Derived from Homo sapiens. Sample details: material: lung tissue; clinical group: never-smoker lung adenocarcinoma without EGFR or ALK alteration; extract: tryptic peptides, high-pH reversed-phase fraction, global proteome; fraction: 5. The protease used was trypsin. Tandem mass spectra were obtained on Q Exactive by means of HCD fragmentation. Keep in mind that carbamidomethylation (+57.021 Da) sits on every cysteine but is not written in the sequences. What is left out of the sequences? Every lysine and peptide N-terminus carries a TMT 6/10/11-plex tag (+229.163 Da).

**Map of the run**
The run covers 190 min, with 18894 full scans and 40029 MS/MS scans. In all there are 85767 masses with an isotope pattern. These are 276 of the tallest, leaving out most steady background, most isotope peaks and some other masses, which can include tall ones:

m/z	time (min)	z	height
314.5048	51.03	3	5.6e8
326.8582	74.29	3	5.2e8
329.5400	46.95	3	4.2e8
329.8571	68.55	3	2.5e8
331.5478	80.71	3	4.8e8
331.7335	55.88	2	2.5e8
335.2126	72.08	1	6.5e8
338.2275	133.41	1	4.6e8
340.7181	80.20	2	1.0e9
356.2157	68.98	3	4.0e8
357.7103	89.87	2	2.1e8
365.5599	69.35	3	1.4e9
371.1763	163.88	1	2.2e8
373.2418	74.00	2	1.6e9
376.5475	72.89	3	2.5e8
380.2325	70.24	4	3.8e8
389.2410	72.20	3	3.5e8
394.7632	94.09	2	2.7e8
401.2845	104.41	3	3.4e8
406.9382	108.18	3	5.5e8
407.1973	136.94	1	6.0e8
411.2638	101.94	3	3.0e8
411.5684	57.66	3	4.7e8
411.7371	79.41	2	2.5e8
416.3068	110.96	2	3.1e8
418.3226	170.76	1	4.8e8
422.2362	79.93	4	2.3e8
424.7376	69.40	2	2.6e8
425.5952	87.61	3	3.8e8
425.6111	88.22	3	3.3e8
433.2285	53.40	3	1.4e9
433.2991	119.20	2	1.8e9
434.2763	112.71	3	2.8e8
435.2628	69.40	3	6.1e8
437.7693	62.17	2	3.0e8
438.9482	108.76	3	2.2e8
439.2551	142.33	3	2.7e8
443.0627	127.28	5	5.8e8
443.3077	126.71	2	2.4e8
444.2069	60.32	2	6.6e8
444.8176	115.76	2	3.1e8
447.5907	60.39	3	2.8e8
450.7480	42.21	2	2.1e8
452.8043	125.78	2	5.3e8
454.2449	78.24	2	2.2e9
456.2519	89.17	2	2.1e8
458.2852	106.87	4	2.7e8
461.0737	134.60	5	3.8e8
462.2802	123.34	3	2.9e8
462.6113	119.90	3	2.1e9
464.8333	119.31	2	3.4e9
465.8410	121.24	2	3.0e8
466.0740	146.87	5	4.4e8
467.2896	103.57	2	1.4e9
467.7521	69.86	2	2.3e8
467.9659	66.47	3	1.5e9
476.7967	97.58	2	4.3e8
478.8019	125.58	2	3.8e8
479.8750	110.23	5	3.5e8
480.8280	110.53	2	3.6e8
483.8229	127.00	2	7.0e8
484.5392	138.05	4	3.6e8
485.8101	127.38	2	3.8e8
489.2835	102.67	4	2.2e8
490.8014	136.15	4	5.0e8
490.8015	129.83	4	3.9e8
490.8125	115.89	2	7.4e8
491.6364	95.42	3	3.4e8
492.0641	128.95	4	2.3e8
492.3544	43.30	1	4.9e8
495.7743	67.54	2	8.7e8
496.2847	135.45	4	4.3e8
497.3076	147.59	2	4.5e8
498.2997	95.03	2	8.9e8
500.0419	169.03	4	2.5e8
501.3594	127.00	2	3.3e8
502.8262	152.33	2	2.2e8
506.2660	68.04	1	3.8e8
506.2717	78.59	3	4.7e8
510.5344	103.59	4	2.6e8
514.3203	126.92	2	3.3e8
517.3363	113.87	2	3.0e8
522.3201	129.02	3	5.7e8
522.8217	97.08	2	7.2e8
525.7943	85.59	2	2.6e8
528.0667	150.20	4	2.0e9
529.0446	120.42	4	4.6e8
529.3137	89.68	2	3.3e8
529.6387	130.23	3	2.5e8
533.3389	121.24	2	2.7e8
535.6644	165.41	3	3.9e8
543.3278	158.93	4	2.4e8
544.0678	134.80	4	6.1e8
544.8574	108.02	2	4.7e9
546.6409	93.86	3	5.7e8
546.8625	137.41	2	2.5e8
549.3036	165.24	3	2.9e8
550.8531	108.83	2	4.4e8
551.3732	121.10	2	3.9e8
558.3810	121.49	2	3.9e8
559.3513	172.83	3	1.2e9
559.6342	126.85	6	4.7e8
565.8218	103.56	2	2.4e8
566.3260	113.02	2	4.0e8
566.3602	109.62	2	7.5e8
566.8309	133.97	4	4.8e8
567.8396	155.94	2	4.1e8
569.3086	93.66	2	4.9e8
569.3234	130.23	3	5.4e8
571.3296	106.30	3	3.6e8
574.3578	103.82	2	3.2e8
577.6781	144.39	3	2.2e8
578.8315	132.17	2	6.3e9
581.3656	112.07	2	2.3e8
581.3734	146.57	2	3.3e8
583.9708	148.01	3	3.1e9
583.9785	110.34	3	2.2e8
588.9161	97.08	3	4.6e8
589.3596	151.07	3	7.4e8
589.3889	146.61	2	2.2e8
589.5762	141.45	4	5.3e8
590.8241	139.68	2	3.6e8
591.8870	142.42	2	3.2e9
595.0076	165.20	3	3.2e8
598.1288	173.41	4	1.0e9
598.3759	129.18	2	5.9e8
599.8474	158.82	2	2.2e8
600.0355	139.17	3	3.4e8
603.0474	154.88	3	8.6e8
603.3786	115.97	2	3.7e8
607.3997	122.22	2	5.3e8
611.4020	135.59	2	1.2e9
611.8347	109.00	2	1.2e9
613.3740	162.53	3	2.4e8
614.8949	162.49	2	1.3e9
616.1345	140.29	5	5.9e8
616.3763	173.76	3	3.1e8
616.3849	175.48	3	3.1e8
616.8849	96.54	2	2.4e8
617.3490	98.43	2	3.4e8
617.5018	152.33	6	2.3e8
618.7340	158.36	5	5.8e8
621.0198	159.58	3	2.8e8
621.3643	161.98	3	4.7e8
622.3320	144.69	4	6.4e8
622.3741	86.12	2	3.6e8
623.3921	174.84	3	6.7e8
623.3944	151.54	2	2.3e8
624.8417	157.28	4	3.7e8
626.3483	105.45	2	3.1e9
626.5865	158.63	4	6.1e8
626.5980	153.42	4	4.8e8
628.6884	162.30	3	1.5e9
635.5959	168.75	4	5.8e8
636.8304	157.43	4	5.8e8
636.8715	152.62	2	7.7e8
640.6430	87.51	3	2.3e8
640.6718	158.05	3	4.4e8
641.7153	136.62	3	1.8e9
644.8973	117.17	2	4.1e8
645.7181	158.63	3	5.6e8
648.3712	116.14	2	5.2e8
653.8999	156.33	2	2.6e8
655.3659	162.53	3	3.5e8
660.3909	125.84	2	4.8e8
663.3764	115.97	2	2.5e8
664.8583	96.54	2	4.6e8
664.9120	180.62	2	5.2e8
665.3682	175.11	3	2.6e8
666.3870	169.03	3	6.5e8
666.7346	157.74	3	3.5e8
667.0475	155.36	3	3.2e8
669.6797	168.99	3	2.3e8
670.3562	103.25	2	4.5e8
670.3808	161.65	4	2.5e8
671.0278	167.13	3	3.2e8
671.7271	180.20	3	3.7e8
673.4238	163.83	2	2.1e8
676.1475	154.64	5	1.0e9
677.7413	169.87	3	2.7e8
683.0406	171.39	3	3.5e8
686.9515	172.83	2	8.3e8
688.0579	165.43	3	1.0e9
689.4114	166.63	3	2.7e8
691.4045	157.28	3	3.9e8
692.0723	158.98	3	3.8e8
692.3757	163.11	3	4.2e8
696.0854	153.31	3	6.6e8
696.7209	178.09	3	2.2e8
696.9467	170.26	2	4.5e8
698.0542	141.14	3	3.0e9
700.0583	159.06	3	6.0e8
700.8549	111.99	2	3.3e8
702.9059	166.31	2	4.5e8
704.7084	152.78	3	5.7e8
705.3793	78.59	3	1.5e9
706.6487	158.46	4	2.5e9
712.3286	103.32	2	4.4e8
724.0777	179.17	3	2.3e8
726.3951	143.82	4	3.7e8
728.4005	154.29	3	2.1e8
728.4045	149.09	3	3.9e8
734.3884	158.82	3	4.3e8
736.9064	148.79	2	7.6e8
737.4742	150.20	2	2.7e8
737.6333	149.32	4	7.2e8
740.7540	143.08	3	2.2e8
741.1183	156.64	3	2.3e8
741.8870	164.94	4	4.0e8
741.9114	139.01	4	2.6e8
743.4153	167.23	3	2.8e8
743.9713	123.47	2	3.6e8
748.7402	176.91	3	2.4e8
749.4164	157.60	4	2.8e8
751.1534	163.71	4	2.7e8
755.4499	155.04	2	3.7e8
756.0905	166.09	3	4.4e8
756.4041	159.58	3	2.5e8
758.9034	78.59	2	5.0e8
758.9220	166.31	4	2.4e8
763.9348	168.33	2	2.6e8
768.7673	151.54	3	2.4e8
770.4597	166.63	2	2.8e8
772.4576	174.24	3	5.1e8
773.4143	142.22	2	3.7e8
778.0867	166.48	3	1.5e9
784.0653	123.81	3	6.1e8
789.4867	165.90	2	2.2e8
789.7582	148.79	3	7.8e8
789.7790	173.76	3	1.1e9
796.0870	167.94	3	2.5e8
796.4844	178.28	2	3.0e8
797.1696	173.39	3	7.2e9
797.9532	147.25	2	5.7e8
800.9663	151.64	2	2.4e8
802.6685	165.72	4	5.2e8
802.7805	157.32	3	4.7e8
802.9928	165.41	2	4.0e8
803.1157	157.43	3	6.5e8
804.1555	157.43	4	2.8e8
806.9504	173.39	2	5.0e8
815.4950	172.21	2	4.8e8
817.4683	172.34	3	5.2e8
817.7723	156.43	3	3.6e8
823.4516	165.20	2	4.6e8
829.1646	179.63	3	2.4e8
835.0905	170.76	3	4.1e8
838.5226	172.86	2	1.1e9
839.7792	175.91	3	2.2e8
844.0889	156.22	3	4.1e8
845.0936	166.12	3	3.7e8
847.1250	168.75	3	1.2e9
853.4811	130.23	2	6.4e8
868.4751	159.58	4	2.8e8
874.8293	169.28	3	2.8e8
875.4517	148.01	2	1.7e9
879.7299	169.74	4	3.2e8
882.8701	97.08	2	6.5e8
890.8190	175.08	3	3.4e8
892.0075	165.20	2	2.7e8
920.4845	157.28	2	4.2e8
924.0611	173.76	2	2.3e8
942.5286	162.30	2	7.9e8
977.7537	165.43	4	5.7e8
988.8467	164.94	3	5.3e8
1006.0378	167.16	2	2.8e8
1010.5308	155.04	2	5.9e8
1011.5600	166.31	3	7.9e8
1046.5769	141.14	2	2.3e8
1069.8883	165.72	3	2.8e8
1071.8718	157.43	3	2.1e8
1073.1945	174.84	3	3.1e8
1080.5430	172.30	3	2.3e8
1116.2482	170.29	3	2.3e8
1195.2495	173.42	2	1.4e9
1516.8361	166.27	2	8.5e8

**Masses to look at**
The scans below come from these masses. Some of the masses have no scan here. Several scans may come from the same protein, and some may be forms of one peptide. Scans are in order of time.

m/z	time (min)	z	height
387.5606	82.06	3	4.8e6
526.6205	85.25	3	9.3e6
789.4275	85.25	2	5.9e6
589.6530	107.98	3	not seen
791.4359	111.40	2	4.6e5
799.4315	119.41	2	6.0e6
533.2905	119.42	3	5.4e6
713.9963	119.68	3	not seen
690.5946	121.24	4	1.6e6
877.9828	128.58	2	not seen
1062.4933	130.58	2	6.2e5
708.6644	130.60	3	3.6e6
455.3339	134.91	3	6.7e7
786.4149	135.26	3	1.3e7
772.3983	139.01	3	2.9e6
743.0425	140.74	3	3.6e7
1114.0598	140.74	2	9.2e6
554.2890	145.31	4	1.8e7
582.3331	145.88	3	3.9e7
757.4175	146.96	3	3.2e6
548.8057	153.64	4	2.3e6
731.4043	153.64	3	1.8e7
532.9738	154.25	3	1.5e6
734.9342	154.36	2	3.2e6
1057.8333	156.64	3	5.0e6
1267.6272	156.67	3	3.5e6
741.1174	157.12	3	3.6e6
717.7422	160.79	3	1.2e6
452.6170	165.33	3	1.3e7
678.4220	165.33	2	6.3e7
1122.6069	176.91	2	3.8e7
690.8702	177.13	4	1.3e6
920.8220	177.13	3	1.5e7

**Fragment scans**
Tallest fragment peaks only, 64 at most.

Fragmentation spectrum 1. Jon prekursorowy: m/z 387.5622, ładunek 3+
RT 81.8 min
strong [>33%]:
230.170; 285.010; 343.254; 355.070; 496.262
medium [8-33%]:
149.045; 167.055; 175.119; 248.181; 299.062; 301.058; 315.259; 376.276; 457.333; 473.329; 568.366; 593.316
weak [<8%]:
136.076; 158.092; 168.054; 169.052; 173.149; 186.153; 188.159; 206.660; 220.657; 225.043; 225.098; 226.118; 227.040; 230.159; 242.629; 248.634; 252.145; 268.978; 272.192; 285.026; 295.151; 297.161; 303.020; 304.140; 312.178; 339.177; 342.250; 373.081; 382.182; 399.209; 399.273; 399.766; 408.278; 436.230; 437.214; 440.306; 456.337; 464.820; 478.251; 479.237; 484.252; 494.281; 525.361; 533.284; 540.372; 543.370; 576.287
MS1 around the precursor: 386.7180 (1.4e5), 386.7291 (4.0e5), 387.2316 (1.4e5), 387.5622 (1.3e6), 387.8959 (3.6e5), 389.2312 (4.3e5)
What it could be:
* LPQPPSHR - 99%
Identified fragments: y1-NH3 = 158.092 | y1 = 175.119 | SH internal = 225.098 | PQ internal = 226.118 | tag ion = 230.170 | y4(2+) = 248.634 | y2-NH3 = 295.151 | y5(2+) = 297.161 | y2 = 312.178 | a1 = 315.259 | b1 = 343.254 | y3-NH3 = 382.182 | y3 = 399.209 | b2 = 440.306 | y4-H2O = 478.251 | y4-NH3 = 479.237 | y4 = 496.262 | a3 = 540.372 | b3 = 568.366 | y5-NH3 = 576.287 | y5 = 593.316

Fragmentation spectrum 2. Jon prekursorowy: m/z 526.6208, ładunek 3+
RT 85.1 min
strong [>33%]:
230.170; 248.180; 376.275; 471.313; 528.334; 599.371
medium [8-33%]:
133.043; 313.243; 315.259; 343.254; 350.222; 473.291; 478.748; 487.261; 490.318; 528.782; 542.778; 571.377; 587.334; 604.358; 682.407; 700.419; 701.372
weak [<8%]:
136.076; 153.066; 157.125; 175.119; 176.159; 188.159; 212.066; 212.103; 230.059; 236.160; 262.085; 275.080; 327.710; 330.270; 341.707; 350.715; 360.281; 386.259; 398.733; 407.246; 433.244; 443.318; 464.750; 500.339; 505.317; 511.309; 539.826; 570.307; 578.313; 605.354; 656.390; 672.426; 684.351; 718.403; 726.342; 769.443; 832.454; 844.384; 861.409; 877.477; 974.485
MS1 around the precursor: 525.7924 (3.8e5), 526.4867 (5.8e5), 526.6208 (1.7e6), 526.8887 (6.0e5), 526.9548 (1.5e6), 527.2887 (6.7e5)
What it could be:
* LQGATCNNNK - 99%
Identified fragments: imm(C(cam)) = 133.043 | tag ion = 230.170 | TC internal = 262.085 | CN internal = 275.080 | a1 = 315.259 | b1 = 343.254 | y1 = 376.275 | a2 = 443.318 | b2 = 471.313 | y2-NH3 = 473.291 | y2 = 490.318 | a3 = 500.339 | b3-NH3 = 511.309 | b3 = 528.334 | a4 = 571.377 | y3-NH3 = 587.334 | b4 = 599.371 | y3 = 604.358 | a5 = 672.426 | b5-H2O = 682.407 | b5 = 700.419 | y4-NH3 = 701.372 | y4 = 718.403 | y5-NH3 = 861.409 | b7 = 974.485

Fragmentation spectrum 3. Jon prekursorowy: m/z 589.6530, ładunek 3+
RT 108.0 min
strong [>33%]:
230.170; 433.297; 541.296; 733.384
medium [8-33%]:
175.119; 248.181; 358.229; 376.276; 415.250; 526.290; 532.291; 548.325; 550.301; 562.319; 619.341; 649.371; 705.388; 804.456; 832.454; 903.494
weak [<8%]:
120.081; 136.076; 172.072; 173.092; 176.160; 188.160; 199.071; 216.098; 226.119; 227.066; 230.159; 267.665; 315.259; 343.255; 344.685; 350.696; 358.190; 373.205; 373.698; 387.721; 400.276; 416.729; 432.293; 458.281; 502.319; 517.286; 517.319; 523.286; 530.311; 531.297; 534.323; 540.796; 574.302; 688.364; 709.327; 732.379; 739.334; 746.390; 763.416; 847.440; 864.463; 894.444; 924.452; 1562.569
What it could be:
* QGFGNVATNTDGK - 99%
Identified fragments: imm(F) = 120.081 | GN internal = 172.072 | AT internal = 173.092 | TN internal = 216.098 | tag ion = 230.170 | b1 = 358.229 | y5-H2O(2+) = 373.205 | y5-NH3(2+) = 373.698 | y1 = 376.276 | b2 = 415.250 | y2 = 433.297 | y3-H2O = 530.311 | y3-NH3 = 531.297 | a3 = 534.323 | y3 = 548.325 | b3 = 562.319 | b4 = 619.341 | y4 = 649.371 | a5 = 705.388 | b5 = 733.384 | y5-NH3 = 746.390 | y5 = 763.416 | a6 = 804.456 | b6 = 832.454 | y6-NH3 = 847.440 | y6 = 864.463 | b7 = 903.494

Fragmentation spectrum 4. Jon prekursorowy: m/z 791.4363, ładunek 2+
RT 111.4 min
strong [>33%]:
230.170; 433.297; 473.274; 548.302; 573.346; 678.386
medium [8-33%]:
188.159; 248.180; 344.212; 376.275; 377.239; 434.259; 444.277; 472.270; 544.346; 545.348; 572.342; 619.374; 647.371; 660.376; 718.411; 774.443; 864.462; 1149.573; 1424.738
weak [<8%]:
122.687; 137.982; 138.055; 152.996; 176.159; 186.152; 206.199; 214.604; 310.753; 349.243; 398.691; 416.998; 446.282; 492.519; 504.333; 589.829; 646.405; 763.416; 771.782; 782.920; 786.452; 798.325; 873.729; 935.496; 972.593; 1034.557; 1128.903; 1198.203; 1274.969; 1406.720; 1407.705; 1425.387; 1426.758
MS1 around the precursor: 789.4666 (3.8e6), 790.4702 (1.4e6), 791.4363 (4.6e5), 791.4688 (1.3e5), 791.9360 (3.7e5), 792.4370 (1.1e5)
Relative to scan 3, this peptide measures about 185.08 Da lighter. The peaks in common include scan 3's y1, y2, y5 and y6. Shifted by that mass: that scan's b3 to 377.239 (b1 here), b4 to 434.259 (b2 here), b5 to 548.302 (b3 here), b6 to 647.371 (b4 here), b7 to 718.411 (b5 here).
What it could be:
* FGNVATNTDGK - 99%
Identified fragments: tag ion = 230.170 | a1 = 349.243 | y1 = 376.275 | b1 = 377.239 | y2 = 433.297 | b2 = 434.259 | b3 = 548.302 | a4 = 619.374 | b4 = 647.371 | b5 = 718.411 | y5 = 763.416 | precursor-NH3(2+) = 782.920 | y6 = 864.462 | y7 = 935.496 | b9 = 1149.573

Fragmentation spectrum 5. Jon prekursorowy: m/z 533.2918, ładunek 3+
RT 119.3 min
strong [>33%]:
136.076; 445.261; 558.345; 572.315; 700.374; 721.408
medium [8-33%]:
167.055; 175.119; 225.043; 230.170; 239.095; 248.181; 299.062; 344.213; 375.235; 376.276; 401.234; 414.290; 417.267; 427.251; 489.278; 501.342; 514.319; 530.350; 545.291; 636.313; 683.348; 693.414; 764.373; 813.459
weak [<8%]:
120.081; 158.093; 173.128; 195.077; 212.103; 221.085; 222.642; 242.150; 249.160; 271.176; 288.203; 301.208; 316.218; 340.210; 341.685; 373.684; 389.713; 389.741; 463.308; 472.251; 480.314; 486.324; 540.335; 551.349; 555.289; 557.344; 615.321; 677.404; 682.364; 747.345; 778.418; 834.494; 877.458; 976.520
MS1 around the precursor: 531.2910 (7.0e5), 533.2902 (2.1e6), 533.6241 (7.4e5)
What it could be:
* NTLYLQM(+15.99)NSLR - 99%
Identified fragments: imm(Y) = 136.076 | y1-NH3 = 158.093 | y1 = 175.119 | tag ion = 230.170 | LQ internal = 242.150 | y2-NH3 = 271.176 | y2 = 288.203 | a1 = 316.218 | b1 = 344.213 | y6-H2O(2+) = 373.684 | y3 = 375.235 | a2 = 417.267 | b2-H2O = 427.251 | b2 = 445.261 | y4-NH3 = 472.251 | y4 = 489.278 | a3 = 530.350 | b3-H2O = 540.335 | b3 = 558.345 | y5-CH4SO = 572.315 | y5 = 636.313 | a4 = 693.414 | y6-CH4SO = 700.374 | b4 = 721.408 | y6-NH3 = 747.345 | y6 = 764.373 | y7-CH4SO = 813.459 | b5 = 834.494 | y7 = 877.458 | y8-CH4SO = 976.520

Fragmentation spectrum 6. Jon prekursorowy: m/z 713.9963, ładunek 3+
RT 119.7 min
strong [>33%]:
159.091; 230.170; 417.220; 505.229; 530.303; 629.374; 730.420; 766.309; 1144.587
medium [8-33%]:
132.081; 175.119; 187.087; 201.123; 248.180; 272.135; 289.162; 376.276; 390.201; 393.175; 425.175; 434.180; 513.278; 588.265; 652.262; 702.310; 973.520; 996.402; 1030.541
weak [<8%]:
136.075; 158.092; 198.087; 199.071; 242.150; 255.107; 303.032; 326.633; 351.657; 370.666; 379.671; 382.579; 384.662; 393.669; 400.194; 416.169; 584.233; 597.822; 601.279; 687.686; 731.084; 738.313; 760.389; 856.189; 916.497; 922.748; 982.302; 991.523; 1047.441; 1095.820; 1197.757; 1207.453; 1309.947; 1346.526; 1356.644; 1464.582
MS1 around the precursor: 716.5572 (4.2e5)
What it could be:
* CDM(+15.99)NTENGGWTVIQNR - 99%
Identified fragments: y1-NH3 = 158.092 | imm(W) = 159.091 | y1 = 175.119 | TV internal = 201.123 | tag ion = 230.170 | IQ internal = 242.150 | y2-NH3 = 272.135 | y2 = 289.162 | b1 = 390.201 | y3-NH3 = 400.194 | y3 = 417.220 | b2 = 505.229 | y4-NH3 = 513.278 | y4 = 530.303 | b3-CH4SO = 588.265 | y5 = 629.374 | b3 = 652.262 | b4-CH4SO = 702.310 | y6 = 730.420 | a4 = 738.313 | b4 = 766.309 | y7 = 916.497 | y8 = 973.520 | b6 = 996.402 | y9 = 1030.541 | y10 = 1144.587 | b9-NH3 = 1207.453

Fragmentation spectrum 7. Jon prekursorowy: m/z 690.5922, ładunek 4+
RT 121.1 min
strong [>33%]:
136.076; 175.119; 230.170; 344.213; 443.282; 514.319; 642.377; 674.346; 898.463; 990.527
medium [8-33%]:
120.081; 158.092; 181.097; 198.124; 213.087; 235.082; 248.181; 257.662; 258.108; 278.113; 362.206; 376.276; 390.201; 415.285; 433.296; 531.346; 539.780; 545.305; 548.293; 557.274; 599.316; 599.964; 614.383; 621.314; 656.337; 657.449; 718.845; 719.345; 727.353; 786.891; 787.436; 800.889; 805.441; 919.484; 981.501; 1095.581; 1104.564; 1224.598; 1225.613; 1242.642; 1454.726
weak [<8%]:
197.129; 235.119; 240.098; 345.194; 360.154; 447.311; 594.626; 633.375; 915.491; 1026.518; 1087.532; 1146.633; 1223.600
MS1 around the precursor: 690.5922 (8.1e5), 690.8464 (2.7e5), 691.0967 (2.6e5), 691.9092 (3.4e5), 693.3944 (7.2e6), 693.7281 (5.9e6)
What it could be:
* NVAQYNANHPDFPM(+15.99)QIEQLER - 99%
Identified fragments: imm(F) = 120.081 | imm(Y) = 136.076 | y1-NH3 = 158.092 | y1 = 175.119 | PD internal = 213.087 | tag ion = 230.170 | HP internal = 235.119 | EQ-H2O internal = 240.098 | EQ internal = 258.108 | YN internal = 278.113 | b1 = 344.213 | PDF internal = 360.154 | a2 = 415.285 | b2 = 443.282 | b3 = 514.319 | y4 = 545.305 | a4 = 614.383 | b9(2+) = 621.314 | b4 = 642.377 | y5-H2O = 656.337 | y5 = 674.346 | b11-NH3(2+) = 718.845 | b11-NH3(2+) iso1 = 719.345 | b11(2+) = 727.353 | y6 = 787.436 | b12(2+) = 800.889 | b5 = 805.441 | y7-NH3 = 898.463 | y7 = 915.491 | b6 = 919.484 | b7 = 990.527 | b8-NH3 = 1087.532 | y9-CH4SO = 1095.581 | b8 = 1104.564 | b9-NH3 = 1224.598 | y10-CH4SO = 1242.642 | y12-CH4SO = 1454.726

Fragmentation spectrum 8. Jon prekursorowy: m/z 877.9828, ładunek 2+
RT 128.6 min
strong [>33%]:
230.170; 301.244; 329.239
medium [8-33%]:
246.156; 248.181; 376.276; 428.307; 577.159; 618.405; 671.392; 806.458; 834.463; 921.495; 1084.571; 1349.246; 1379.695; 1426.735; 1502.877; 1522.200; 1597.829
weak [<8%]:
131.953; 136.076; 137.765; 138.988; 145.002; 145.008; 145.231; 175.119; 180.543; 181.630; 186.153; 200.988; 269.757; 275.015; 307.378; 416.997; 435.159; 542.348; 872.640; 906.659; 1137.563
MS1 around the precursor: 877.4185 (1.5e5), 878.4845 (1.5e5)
What it could be:
* VVNEYSSELEK - 99%
Identified fragments: imm(Y) = 136.076 | tag ion = 230.170 | a1 = 301.244 | b1 = 329.239 | y1 = 376.276 | b2 = 428.307 | b3 = 542.348 | y3 = 618.405 | b4 = 671.392 | a5 = 806.458 | b5 = 834.463 | b6 = 921.495 | y7 = 1084.571 | b8 = 1137.563 | b10 = 1379.695 | y10 = 1426.735

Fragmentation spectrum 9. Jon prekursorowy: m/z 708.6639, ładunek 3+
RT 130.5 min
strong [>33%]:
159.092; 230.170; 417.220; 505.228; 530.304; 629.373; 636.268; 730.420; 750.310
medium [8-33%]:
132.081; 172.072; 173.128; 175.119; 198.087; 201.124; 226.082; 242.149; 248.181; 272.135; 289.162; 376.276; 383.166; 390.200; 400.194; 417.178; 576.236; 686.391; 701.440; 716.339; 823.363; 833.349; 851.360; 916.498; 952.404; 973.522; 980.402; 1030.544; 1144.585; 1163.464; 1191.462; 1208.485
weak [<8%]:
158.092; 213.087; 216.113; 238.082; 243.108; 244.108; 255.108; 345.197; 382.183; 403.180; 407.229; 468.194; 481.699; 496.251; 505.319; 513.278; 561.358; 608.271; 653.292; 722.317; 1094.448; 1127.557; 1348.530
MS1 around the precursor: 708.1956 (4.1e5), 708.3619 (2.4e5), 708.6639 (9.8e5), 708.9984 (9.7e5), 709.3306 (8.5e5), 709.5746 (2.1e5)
Against scan 6, the neutral mass is about 16.00 Da lighter. Shared peaks include that scan's y3, y4, y5, y6, y7, y8, y9 and y10. Moved by the same mass: that scan's b3 to 636.268, b4 to 750.310, b6 to 980.402.
What it could be:
* CDMNTENGGWTVIQNR - 99%
Identified fragments: y1-NH3 = 158.092 | imm(W) = 159.092 | NG internal = 172.072 | TV-CO internal = 173.128 | y1 = 175.119 | TV internal = 201.124 | GW-CO internal = 216.113 | tag ion = 230.170 | IQ internal = 242.149 | QN internal = 243.108 | GW internal = 244.108 | y2-NH3 = 272.135 | y2 = 289.162 | b1 = 390.200 | y3-NH3 = 400.194 | y3 = 417.220 | b2 = 505.228 | y4-NH3 = 513.278 | y4 = 530.304 | a3 = 608.271 | y5 = 629.373 | b3 = 636.268 | a4 = 722.317 | y6 = 730.420 | b4 = 750.310 | a5 = 823.363 | b5-H2O = 833.349 | b5 = 851.360 | y7 = 916.498 | a6 = 952.404 | y8 = 973.522 | b6 = 980.402 | y9 = 1030.544 | b7 = 1094.448 | y10-NH3 = 1127.557 | y10 = 1144.585 | b9-NH3 = 1191.462 | b9 = 1208.485

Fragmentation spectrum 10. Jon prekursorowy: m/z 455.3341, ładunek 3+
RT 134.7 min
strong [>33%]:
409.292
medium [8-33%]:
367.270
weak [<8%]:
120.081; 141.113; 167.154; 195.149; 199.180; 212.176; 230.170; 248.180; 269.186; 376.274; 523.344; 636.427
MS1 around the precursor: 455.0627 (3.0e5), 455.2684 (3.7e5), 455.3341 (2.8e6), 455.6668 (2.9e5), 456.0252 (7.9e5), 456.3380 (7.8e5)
What it could be: no reliable match

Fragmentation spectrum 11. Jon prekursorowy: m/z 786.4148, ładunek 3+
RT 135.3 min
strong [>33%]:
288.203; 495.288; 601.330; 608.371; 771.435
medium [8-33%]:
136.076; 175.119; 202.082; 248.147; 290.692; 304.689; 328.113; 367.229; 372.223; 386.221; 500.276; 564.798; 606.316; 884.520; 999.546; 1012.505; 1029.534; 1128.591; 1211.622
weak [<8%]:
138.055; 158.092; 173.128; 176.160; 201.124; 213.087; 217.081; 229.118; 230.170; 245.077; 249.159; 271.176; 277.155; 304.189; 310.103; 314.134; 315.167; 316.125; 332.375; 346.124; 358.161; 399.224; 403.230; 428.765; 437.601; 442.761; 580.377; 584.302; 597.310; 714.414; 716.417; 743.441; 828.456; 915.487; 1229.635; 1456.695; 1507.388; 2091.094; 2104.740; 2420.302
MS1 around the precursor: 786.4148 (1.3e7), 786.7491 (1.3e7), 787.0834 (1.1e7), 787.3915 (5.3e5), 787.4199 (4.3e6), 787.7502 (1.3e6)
What it could be:
* HQLYIDETVNSNIPTN(+0.98)LR - 99%
Identified fragments: imm(Y) = 136.076 | y1-NH3 = 158.092 | TV-CO internal = 173.128 | y1 = 175.119 | TV internal = 201.124 | NS internal = 202.082 | TN(+0.98) internal = 217.081 | ID internal = 229.118 | tag ion = 230.170 | DE internal = 245.077 | b2(2+) = 248.147 | LY-CO internal = 249.159 | y2-NH3 = 271.176 | LY internal = 277.155 | y2 = 288.203 | b3(2+) = 304.689 | PTN(+0.98) internal = 314.134 | TVN internal = 315.167 | NSN internal = 316.125 | DET-H2O internal = 328.113 | DET internal = 346.124 | IDE internal = 358.161 | b1 = 367.229 | b4(2+) = 386.221 | y3 = 403.230 | b5(2+) = 442.761 | b2 = 495.288 | b6(2+) = 500.276 | b7(2+) = 564.798 | a3 = 580.377 | y5-NH3 = 584.302 | y5 = 601.330 | b8-H2O(2+) = 606.316 | b3 = 608.371 | y6 = 714.414 | a4 = 743.441 | b4 = 771.435 | y7 = 828.456 | b5 = 884.520 | y8 = 915.487 | b6 = 999.546 | y9-NH3 = 1012.505 | y9 = 1029.534 | b7 = 1128.591 | b8-H2O = 1211.622 | b8 = 1229.635 | y13-NH3 = 1456.695

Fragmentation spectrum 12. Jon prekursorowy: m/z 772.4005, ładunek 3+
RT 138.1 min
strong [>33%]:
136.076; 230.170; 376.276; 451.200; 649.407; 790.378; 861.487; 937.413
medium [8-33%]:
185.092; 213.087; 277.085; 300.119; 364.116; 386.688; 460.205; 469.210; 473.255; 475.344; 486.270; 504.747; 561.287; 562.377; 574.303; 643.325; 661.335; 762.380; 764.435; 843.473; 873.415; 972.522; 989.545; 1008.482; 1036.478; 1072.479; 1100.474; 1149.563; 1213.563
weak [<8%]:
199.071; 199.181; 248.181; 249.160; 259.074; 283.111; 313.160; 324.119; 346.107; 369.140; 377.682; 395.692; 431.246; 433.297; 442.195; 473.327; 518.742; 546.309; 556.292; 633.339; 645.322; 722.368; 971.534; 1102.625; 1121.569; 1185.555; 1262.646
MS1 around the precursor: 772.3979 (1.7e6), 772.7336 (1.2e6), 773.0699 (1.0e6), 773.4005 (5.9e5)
What it could be:
* GGETSEM(+15.99)YLIQPDSSVK - 99%
Identified fragments: imm(Y) = 136.076 | PD-CO internal = 185.092 | PD internal = 213.087 | tag ion = 230.170 | EM(+15.99)-H2O internal = 259.074 | EM(+15.99) internal = 277.085 | PDS internal = 300.119 | SEM(+15.99)-H2O internal = 346.107 | SEM(+15.99) internal = 364.116 | y1 = 376.276 | y6(2+) = 431.246 | b3 = 473.255 | y2 = 475.344 | y7-H2O(2+) = 486.270 | a4 = 546.309 | b4-H2O = 556.292 | y3 = 562.377 | b4 = 574.303 | a5 = 633.339 | b5-H2O = 643.325 | y4 = 649.407 | b5 = 661.335 | a6 = 762.380 | y5 = 764.435 | b6 = 790.378 | y6-H2O = 843.473 | y6 = 861.487 | b7-CH4SO = 873.415 | b7 = 937.413 | y7-H2O = 971.534 | y7-NH3 = 972.522 | y7 = 989.545 | b8-CH4SO = 1036.478 | a8 = 1072.479 | b8 = 1100.474 | y8 = 1102.625 | b9-CH4SO = 1149.563 | b9 = 1213.563 | b10-CH4SO = 1262.646

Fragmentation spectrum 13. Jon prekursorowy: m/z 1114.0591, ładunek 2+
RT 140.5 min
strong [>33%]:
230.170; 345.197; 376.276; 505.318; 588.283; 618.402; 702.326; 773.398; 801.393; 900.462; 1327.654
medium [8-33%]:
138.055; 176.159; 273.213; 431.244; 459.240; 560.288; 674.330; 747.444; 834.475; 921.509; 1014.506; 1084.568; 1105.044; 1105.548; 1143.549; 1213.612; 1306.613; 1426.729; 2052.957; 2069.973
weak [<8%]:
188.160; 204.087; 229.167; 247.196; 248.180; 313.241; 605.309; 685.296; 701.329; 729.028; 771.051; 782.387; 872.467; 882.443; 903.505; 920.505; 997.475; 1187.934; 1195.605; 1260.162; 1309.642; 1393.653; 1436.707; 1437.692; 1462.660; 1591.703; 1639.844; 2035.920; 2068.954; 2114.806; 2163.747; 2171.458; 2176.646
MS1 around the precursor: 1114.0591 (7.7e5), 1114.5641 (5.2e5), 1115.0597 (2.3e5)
Relative to scan 8, this peptide measures about 472.15 Da heavier. Recurring here: that scan's y1, y3, y7 and y10. Moved by the same mass: that scan's b1 to 801.393 (b5 here), b2 to 900.462 (b6 here), b3 to 1014.506 (b7 here), b4 to 1143.549 (b8 here), b5 to 1306.613 (b9 here).
What it could be:
* DNENVVNEYSSELEK - 99%
Identified fragments: tag ion = 230.170 | b1 = 345.197 | y1 = 376.276 | a2 = 431.244 | b2 = 459.240 | y2 = 505.318 | a3 = 560.288 | b3 = 588.283 | y3 = 618.402 | a4 = 674.330 | b4-NH3 = 685.296 | b4 = 702.326 | y4 = 747.444 | a5 = 773.398 | b5 = 801.393 | y5 = 834.475 | a6 = 872.467 | b6-H2O = 882.443 | b6 = 900.462 | y6-H2O = 903.505 | y6 = 921.509 | b7-NH3 = 997.475 | b7 = 1014.506 | y7 = 1084.568 | precursor-NH3(2+) = 1105.548 | b8 = 1143.549 | y8-H2O = 1195.605 | y8 = 1213.612 | b9 = 1306.613 | y9-H2O = 1309.642 | y9 = 1327.654 | b10 = 1393.653 | y10 = 1426.729 | b11-H2O = 1462.660 | b12-H2O = 1591.703 | y12 = 1639.844

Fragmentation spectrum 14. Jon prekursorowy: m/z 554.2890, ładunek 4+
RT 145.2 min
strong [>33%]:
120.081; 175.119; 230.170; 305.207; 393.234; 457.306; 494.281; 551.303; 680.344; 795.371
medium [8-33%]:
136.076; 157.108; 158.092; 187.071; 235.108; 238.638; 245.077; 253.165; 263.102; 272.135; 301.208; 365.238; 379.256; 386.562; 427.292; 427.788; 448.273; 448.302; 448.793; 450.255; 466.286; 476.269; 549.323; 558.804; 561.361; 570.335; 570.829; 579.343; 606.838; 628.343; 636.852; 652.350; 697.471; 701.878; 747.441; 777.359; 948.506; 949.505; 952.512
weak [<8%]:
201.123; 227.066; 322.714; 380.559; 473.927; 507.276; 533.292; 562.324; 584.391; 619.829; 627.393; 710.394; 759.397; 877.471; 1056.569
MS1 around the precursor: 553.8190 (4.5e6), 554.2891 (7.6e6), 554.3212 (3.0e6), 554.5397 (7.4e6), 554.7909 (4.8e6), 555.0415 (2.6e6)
What it could be:
* YTGEDFDEDLRTVLRR - 99%
Identified fragments: imm(F) = 120.081 | imm(Y) = 136.076 | y1-H2O = 157.108 | y1-NH3 = 158.092 | y1 = 175.119 | GE internal = 187.071 | TV internal = 201.123 | ED-H2O internal = 227.066 | tag ion = 230.170 | DF-CO internal = 235.108 | ED internal = 245.077 | DF internal = 263.102 | y7(3+) = 305.207 | y5(2+) = 322.714 | a1 = 365.238 | y9(3+) = 386.562 | b1 = 393.234 | y7-H2O(2+) = 448.302 | y7-NH3(2+) = 448.793 | y7(2+) = 457.306 | a2 = 466.286 | y11(3+) = 473.927 | b2-H2O = 476.269 | b2 = 494.281 | b3-H2O = 533.292 | b3 = 551.303 | y9-H2O(2+) = 570.335 | y9-NH3(2+) = 570.829 | y9(2+) = 579.343 | y5-NH3 = 627.393 | y10-NH3(2+) = 628.343 | y10(2+) = 636.852 | a4 = 652.350 | b4 = 680.344 | y11-NH3(2+) = 701.878 | y11(2+) = 710.394 | b5-H2O = 777.359 | b5 = 795.371

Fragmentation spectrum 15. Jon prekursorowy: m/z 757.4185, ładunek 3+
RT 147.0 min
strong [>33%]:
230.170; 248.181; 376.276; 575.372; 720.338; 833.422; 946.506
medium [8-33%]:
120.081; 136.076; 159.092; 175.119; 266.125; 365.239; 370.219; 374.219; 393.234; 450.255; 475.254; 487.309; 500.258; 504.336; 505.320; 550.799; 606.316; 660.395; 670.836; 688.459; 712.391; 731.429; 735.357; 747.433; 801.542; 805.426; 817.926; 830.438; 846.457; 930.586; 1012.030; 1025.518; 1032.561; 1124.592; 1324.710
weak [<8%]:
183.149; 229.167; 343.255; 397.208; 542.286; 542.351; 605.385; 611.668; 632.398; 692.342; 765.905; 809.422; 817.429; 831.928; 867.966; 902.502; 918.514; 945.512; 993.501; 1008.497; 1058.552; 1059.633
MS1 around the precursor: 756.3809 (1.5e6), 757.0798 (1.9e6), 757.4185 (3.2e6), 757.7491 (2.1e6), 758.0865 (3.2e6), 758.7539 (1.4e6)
What it could be:
* MNMNILHQEELIAQK - 99%
Identified fragments: tag ion = 230.170 | y1 = 376.276 | b2 = 475.254 | y2-NH3 = 487.309 | y2 = 504.336 | b7(2+) = 542.286 | y3 = 575.372 | b8(2+) = 606.316 | b9(2+) = 670.836 | y4 = 688.459 | a4 = 692.342 | b4 = 720.338 | b10(2+) = 735.357 | y5 = 801.542 | a5 = 805.426 | b5 = 833.422 | a6 = 918.514 | y6 = 930.586 | b6 = 946.506 | y7 = 1059.633

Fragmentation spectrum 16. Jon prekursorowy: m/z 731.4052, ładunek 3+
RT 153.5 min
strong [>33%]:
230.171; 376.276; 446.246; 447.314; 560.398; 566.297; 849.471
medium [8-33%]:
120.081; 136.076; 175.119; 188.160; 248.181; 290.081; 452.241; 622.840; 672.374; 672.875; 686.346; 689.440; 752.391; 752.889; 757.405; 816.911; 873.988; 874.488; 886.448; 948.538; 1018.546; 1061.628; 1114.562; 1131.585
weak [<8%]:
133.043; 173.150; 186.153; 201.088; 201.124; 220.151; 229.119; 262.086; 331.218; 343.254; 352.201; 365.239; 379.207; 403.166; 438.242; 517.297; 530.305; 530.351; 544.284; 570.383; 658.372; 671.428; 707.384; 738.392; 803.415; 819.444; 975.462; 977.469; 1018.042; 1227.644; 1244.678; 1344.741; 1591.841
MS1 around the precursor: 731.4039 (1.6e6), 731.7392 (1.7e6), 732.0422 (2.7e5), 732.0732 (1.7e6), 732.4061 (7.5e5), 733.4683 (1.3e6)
What it could be:
* TDTRAEIDLVCELAK - 99%
Identified fragments: imm(C(cam)) = 133.043 | AE internal = 201.088 | ID-CO internal = 201.124 | ID internal = 229.119 | tag ion = 230.171 | CE-CO internal = 262.086 | CE internal = 290.081 | b1 = 331.218 | b4(2+) = 352.201 | y1 = 376.276 | b5-NH3(2+) = 379.207 | CEL internal = 403.166 | b2 = 446.246 | y2 = 447.314 | b6(2+) = 452.241 | y3 = 560.398 | b8(2+) = 566.297 | b9(2+) = 622.840 | y4-H2O = 671.428 | b10(2+) = 672.374 | b10(2+) iso1 = 672.875 | y4 = 689.440 | b11(2+) = 752.391 | b11(2+) iso1 = 752.889 | b5-NH3 = 757.405 | b12(2+) = 816.911 | y5 = 849.471 | y13(2+) = 873.988 | y13(2+) iso1 = 874.488 | b6-NH3 = 886.448 | y6 = 948.538 | y7 = 1061.628 | b8-NH3 = 1114.562 | b8 = 1131.585 | b9-NH3 = 1227.644 | b9 = 1244.678

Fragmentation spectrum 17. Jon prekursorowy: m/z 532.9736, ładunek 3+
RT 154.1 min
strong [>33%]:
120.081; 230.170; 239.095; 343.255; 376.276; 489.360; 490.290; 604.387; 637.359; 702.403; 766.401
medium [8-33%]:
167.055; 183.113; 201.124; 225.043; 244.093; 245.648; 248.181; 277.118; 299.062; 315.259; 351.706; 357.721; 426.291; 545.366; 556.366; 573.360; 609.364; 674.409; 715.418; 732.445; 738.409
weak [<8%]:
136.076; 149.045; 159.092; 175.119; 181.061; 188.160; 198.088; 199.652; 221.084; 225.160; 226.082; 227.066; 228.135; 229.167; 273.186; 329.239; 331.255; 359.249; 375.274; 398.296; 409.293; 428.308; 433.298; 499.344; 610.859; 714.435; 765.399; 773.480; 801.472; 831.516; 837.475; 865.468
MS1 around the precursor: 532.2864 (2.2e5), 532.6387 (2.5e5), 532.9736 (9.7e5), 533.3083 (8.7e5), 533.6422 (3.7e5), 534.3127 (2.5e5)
What it could be:
* IM(+15.99)FEVQDLK - 99%
Identified fragments: imm(F) = 120.081 | VQ internal = 228.135 | tag ion = 230.170 | QD internal = 244.093 | FE internal = 277.118 | a1 = 315.259 | b1 = 343.255 | y4-H2O(2+) = 357.721 | y1-NH3 = 359.249 | y1 = 376.276 | b2-CH4SO = 426.291 | y2 = 489.360 | b2 = 490.290 | b3-CH4SO = 573.360 | y3 = 604.387 | a3 = 609.364 | b3 = 637.359 | b4-CH4SO = 702.403 | y4-H2O = 714.435 | y4-NH3 = 715.418 | y4 = 732.445 | a4 = 738.409 | b4 = 766.401 | b5-CH4SO = 801.472 | y5 = 831.516 | a5 = 837.475 | b5 = 865.468

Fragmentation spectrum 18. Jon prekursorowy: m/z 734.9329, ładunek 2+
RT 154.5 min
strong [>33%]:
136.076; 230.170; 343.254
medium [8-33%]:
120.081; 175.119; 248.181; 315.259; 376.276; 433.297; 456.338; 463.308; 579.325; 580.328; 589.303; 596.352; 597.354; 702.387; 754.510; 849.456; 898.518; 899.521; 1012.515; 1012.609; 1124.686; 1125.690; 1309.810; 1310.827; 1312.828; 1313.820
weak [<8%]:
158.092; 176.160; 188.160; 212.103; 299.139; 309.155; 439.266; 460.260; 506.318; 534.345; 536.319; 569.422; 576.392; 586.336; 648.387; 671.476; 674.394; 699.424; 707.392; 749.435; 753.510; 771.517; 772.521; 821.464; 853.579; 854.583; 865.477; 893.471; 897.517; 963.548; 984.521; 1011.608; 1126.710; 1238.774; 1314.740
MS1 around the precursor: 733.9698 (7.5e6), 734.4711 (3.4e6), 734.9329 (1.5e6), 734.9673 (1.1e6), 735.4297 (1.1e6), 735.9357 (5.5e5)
What it could be:
* LYSNWLSK - 99%
Identified fragments: imm(Y) = 136.076 | tag ion = 230.170 | a1 = 315.259 | b1 = 343.254 | y1 = 376.276 | y2 = 463.308 | b2 = 506.318 | y3 = 576.392 | b4 = 707.392 | a5 = 865.477 | b5 = 893.471 | y6 = 963.548

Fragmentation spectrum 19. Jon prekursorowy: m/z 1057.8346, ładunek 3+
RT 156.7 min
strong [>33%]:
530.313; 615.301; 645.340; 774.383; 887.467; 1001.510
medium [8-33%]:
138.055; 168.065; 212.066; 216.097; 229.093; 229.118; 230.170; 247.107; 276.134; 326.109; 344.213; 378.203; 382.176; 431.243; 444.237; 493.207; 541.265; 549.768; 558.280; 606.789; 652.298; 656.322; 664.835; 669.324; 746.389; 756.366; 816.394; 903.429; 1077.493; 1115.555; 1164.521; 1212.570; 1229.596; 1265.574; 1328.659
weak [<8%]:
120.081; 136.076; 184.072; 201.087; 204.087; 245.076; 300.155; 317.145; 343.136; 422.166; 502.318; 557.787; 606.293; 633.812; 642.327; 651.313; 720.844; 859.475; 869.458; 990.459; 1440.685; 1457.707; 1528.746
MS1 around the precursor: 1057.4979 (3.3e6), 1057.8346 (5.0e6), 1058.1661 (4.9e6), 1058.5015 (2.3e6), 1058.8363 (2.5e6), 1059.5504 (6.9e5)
What it could be:
* NSVDELNNNVEAVSQTSSSSFQYM(+15.99)YL - 90%
Identified fragments: imm(F) = 120.081 | imm(Y) = 136.076 | EA internal = 201.087 | SQ internal = 216.097 | NN internal = 229.093 | VE internal = 229.118 | tag ion = 230.170 | DE internal = 245.076 | FQ internal = 276.134 | VEA internal = 300.155 | SQT internal = 317.145 | NNN internal = 343.136 | b1 = 344.213 | y3-CH4SO = 378.203 | b2 = 431.243 | a3 = 502.318 | b3 = 530.313 | y4-CH4SO = 541.265 | b4 = 645.340 | y5-CH4SO = 669.324 | a5 = 746.389 | b5-H2O = 756.366 | b5 = 774.383 | y6-CH4SO = 816.394 | a6 = 859.475 | b6-H2O = 869.458 | b6 = 887.467 | y7-CH4SO = 903.429 | y8-CH4SO = 990.459 | b7 = 1001.510 | y9-CH4SO = 1077.493 | b8 = 1115.555 | y10-CH4SO = 1164.521 | b9-NH3 = 1212.570 | b9 = 1229.596 | y11-CH4SO = 1265.574 | b10 = 1328.659 | b11-NH3 = 1440.685 | b11 = 1457.707 | b12 = 1528.746

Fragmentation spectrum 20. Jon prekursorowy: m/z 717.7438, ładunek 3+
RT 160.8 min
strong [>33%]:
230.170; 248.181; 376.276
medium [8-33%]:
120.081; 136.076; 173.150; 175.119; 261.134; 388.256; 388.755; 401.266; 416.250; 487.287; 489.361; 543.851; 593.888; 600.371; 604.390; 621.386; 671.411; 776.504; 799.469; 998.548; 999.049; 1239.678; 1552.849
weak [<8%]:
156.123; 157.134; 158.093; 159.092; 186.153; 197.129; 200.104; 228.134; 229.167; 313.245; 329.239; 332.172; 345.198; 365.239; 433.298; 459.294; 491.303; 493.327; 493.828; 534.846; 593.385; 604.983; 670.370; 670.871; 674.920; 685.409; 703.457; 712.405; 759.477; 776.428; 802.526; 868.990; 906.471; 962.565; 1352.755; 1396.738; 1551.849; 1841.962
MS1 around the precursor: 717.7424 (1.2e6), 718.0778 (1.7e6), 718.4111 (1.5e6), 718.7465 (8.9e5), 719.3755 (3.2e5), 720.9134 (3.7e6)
What it could be:
* WAIAQLNYADMLKR - 99%
Identified fragments: imm(Y) = 136.076 | y1-NH3 = 158.093 | imm(W) = 159.092 | y1 = 175.119 | tag ion = 230.170 | a1 = 388.256 | y4(2+) = 388.755 | b1 = 416.250 | a2 = 459.294 | b2 = 487.287 | b3 = 600.371 | b4 = 671.411 | y4-NH3 = 759.477 | y11(2+) = 776.428 | y4 = 776.504 | b5 = 799.469 | y6 = 962.565 | y8 = 1239.678 | y9 = 1352.755 | y11 = 1551.849 | y11 iso1 = 1552.849

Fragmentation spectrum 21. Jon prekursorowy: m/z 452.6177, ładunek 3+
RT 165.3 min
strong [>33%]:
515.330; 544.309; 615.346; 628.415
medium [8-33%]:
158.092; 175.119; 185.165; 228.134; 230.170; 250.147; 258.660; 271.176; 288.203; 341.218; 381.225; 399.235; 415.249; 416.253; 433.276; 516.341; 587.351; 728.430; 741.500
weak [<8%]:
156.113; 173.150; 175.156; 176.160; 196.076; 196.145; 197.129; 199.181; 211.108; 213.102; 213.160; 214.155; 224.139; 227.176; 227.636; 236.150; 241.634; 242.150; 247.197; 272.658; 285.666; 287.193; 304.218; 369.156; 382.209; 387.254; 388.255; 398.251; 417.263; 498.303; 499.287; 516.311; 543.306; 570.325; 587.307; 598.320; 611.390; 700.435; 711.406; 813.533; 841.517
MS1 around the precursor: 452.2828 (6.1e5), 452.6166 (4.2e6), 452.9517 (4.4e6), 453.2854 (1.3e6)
What it could be:
* WQALLVQIR - 99%
Identified fragments: y1-NH3 = 158.092 | y1 = 175.119 | LV-CO internal = 185.165 | LL-CO internal = 199.181 | LV internal = 213.160 | QI-CO internal = 214.155 | LL internal = 227.176 | VQ internal = 228.134 | tag ion = 230.170 | QI internal = 242.150 | y2-NH3 = 271.176 | y2 = 288.203 | LVQ internal = 341.218 | a1 = 388.255 | y3-H2O = 398.251 | y3-NH3 = 399.235 | b1 = 416.253 | y4-NH3 = 498.303 | y4 = 515.330 | a2 = 516.311 | b2 = 544.309 | a3 = 587.351 | b3-NH3 = 598.320 | y5-NH3 = 611.390 | b3 = 615.346 | y5 = 628.415 | a4 = 700.435 | b4-NH3 = 711.406 | b4 = 728.430 | y6 = 741.500 | b5 = 841.517

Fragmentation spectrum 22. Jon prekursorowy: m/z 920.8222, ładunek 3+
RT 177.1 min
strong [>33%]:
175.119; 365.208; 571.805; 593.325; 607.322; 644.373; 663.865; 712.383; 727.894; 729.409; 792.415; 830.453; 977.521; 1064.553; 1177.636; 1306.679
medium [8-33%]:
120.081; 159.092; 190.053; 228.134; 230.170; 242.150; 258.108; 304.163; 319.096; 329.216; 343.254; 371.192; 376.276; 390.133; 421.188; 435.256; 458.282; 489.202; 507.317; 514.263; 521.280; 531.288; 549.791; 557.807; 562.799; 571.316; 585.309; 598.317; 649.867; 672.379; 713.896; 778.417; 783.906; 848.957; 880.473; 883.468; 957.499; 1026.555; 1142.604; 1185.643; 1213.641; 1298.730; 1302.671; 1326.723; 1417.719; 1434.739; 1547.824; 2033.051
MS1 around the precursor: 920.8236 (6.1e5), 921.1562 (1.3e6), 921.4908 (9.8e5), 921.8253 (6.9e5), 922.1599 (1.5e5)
What it could be:
* LDRDPASGTALQEISFWLNLER - 99%
Identified fragments: imm(F) = 120.081 | imm(W) = 159.092 | y1 = 175.119 | LN internal = 228.134 | tag ion = 230.170 | LQ internal = 242.150 | QE internal = 258.108 | y2 = 304.163 | b1 = 343.254 | b4(2+) = 365.208 | LQE internal = 371.192 | SFW internal = 421.188 | b2 = 458.282 | y4-NH3 = 514.263 | b8(2+) = 521.280 | y4 = 531.288 | b9-H2O(2+) = 562.799 | b9(2+) = 571.805 | b10-H2O(2+) = 598.317 | b10(2+) = 607.322 | y5 = 644.373 | b11(2+) = 663.865 | b4-NH3 = 712.383 | b12(2+) = 727.894 | b4 = 729.409 | b13-NH3(2+) = 783.906 | b13(2+) = 792.415 | y6 = 830.453 | b14(2+) = 848.957 | b6-NH3 = 880.473 | b15-H2O(2+) = 883.468 | b16-NH3(2+) = 957.499 | y7 = 977.521 | y8 = 1064.553 | b9 = 1142.604 | y9 = 1177.636 | a10 = 1185.643 | b10 = 1213.641 | a11 = 1298.730 | y10 = 1306.679 | b11 = 1326.723 | y11-NH3 = 1417.719 | y11 = 1434.739 | y12 = 1547.824

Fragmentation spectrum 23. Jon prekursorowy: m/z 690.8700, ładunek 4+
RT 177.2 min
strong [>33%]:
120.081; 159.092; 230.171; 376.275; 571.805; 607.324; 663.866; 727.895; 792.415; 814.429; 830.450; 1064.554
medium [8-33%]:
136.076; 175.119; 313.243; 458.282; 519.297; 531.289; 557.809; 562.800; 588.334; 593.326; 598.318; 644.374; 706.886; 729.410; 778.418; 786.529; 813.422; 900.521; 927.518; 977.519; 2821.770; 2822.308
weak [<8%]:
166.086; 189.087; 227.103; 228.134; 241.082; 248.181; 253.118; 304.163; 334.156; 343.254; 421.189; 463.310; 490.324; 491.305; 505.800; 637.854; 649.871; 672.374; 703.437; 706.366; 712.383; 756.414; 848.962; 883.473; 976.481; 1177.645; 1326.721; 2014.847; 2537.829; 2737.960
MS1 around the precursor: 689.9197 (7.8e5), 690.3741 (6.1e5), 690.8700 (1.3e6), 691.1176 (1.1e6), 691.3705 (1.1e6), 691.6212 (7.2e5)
Same neutral mass as scan 22, in a different charge state and at about the same time. Recurring here: that scan's y1, y2, y4, y5, y6, y7, y8 and y9.
What it could be:
* LDRDPASGTALQEISFWLNLER - 99%
Identified fragments: imm(F) = 120.081 | imm(W) = 159.092 | y1 = 175.119 | LN internal = 228.134 | tag ion = 230.171 | y2 = 304.163 | FW internal = 334.156 | b1 = 343.254 | SFW internal = 421.189 | b2 = 458.282 | y4 = 531.289 | b9-H2O(2+) = 562.800 | b9(2+) = 571.805 | b10-H2O(2+) = 598.318 | b10(2+) = 607.324 | y5 = 644.374 | b11(2+) = 663.866 | b4-NH3 = 712.383 | b12(2+) = 727.895 | b4 = 729.410 | b13(2+) = 792.415 | y6-NH3 = 813.422 | y6 = 830.450 | b14(2+) = 848.962 | b15-H2O(2+) = 883.473 | y7 = 977.519 | y8 = 1064.554 | y9 = 1177.645 | b11 = 1326.721

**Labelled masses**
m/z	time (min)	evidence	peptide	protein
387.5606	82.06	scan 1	LPQPPSHR	DYNC1H1
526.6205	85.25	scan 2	LQGATCNNNK	DYNC1H1
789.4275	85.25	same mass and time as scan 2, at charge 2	LQGATCNNNK	DYNC1H1
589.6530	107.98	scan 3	QGFGNVATNTDGK	FGB
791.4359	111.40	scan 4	FGNVATNTDGK	FGB
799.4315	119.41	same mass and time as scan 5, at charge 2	NTLYLQM(+15.99)NSLR	IGHV3-30-5 (or a close relative)
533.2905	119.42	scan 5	NTLYLQM(+15.99)NSLR	IGHV3-30-5 (or a close relative)
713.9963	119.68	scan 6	CDM(+15.99)NTENGGWTVIQNR	FGB
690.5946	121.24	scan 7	NVAQYNANHPDFPM(+15.99)QIEQLER	DYNC1H1
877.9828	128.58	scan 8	VVNEYSSELEK	FGB
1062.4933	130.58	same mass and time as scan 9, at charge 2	CDMNTENGGWTVIQNR	FGB
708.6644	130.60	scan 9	CDMNTENGGWTVIQNR	FGB
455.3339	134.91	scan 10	unknown	-
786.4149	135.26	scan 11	HQLYIDETVNSNIPTN(+0.98)LR	FGB
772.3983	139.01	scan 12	GGETSEM(+15.99)YLIQPDSSVK	FGB
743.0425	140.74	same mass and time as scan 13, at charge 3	DNENVVNEYSSELEK	FGB
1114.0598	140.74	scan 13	DNENVVNEYSSELEK	FGB
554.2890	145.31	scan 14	YTGEDFDEDLRTVLRR	DYNC1H1
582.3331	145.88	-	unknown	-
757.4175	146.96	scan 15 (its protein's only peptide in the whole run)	MNMNILHQEELIAQK	SUGP1 (rests on one peptide)
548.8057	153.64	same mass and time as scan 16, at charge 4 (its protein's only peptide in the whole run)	TDTRAEIDLVCELAK	MTHFD1L (rests on one peptide)
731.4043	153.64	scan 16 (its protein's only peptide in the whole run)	TDTRAEIDLVCELAK	MTHFD1L (rests on one peptide)
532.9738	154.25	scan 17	IM(+15.99)FEVQDLK	DYNC1H1
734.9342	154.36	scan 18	LYSNWLSK	DYNC1H1
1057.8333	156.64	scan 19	NSVDELNNNVEAVSQTSSSSFQYM(+15.99)YL	FGB
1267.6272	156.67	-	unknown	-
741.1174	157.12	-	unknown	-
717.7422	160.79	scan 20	WAIAQLNYADMLKR	DYNC1H1
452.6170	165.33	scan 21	WQALLVQIR	DYNC1H1
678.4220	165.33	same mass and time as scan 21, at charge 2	WQALLVQIR	DYNC1H1
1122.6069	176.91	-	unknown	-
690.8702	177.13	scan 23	LDRDPASGTALQEISFWLNLER	DYNC1H1
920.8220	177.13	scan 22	LDRDPASGTALQEISFWLNLER	DYNC1H1

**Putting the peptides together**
- Scans 1, 2, 7, 14, 17, 18, 20, 21, 22 and 23: 9 peptides of Cytoplasmic dynein 1 heavy chain 1 (DYNC1H1, Q14204). These scans cover residues 262-283, 1079-1087, 2341-2349, 2468-2488, 2872-2879, 2967-2982, 3133-3140, 3395-3408 and 4565-4574 of its 4646 residues.
- Scans 3, 4, 6, 8, 9, 11, 12, 13 and 19: 8 peptides of Fibrinogen beta chain (FGB, P02675). These scans cover residues 125-150, 164-196, 248-264, 270-285 and 301-313 of its 491 residues.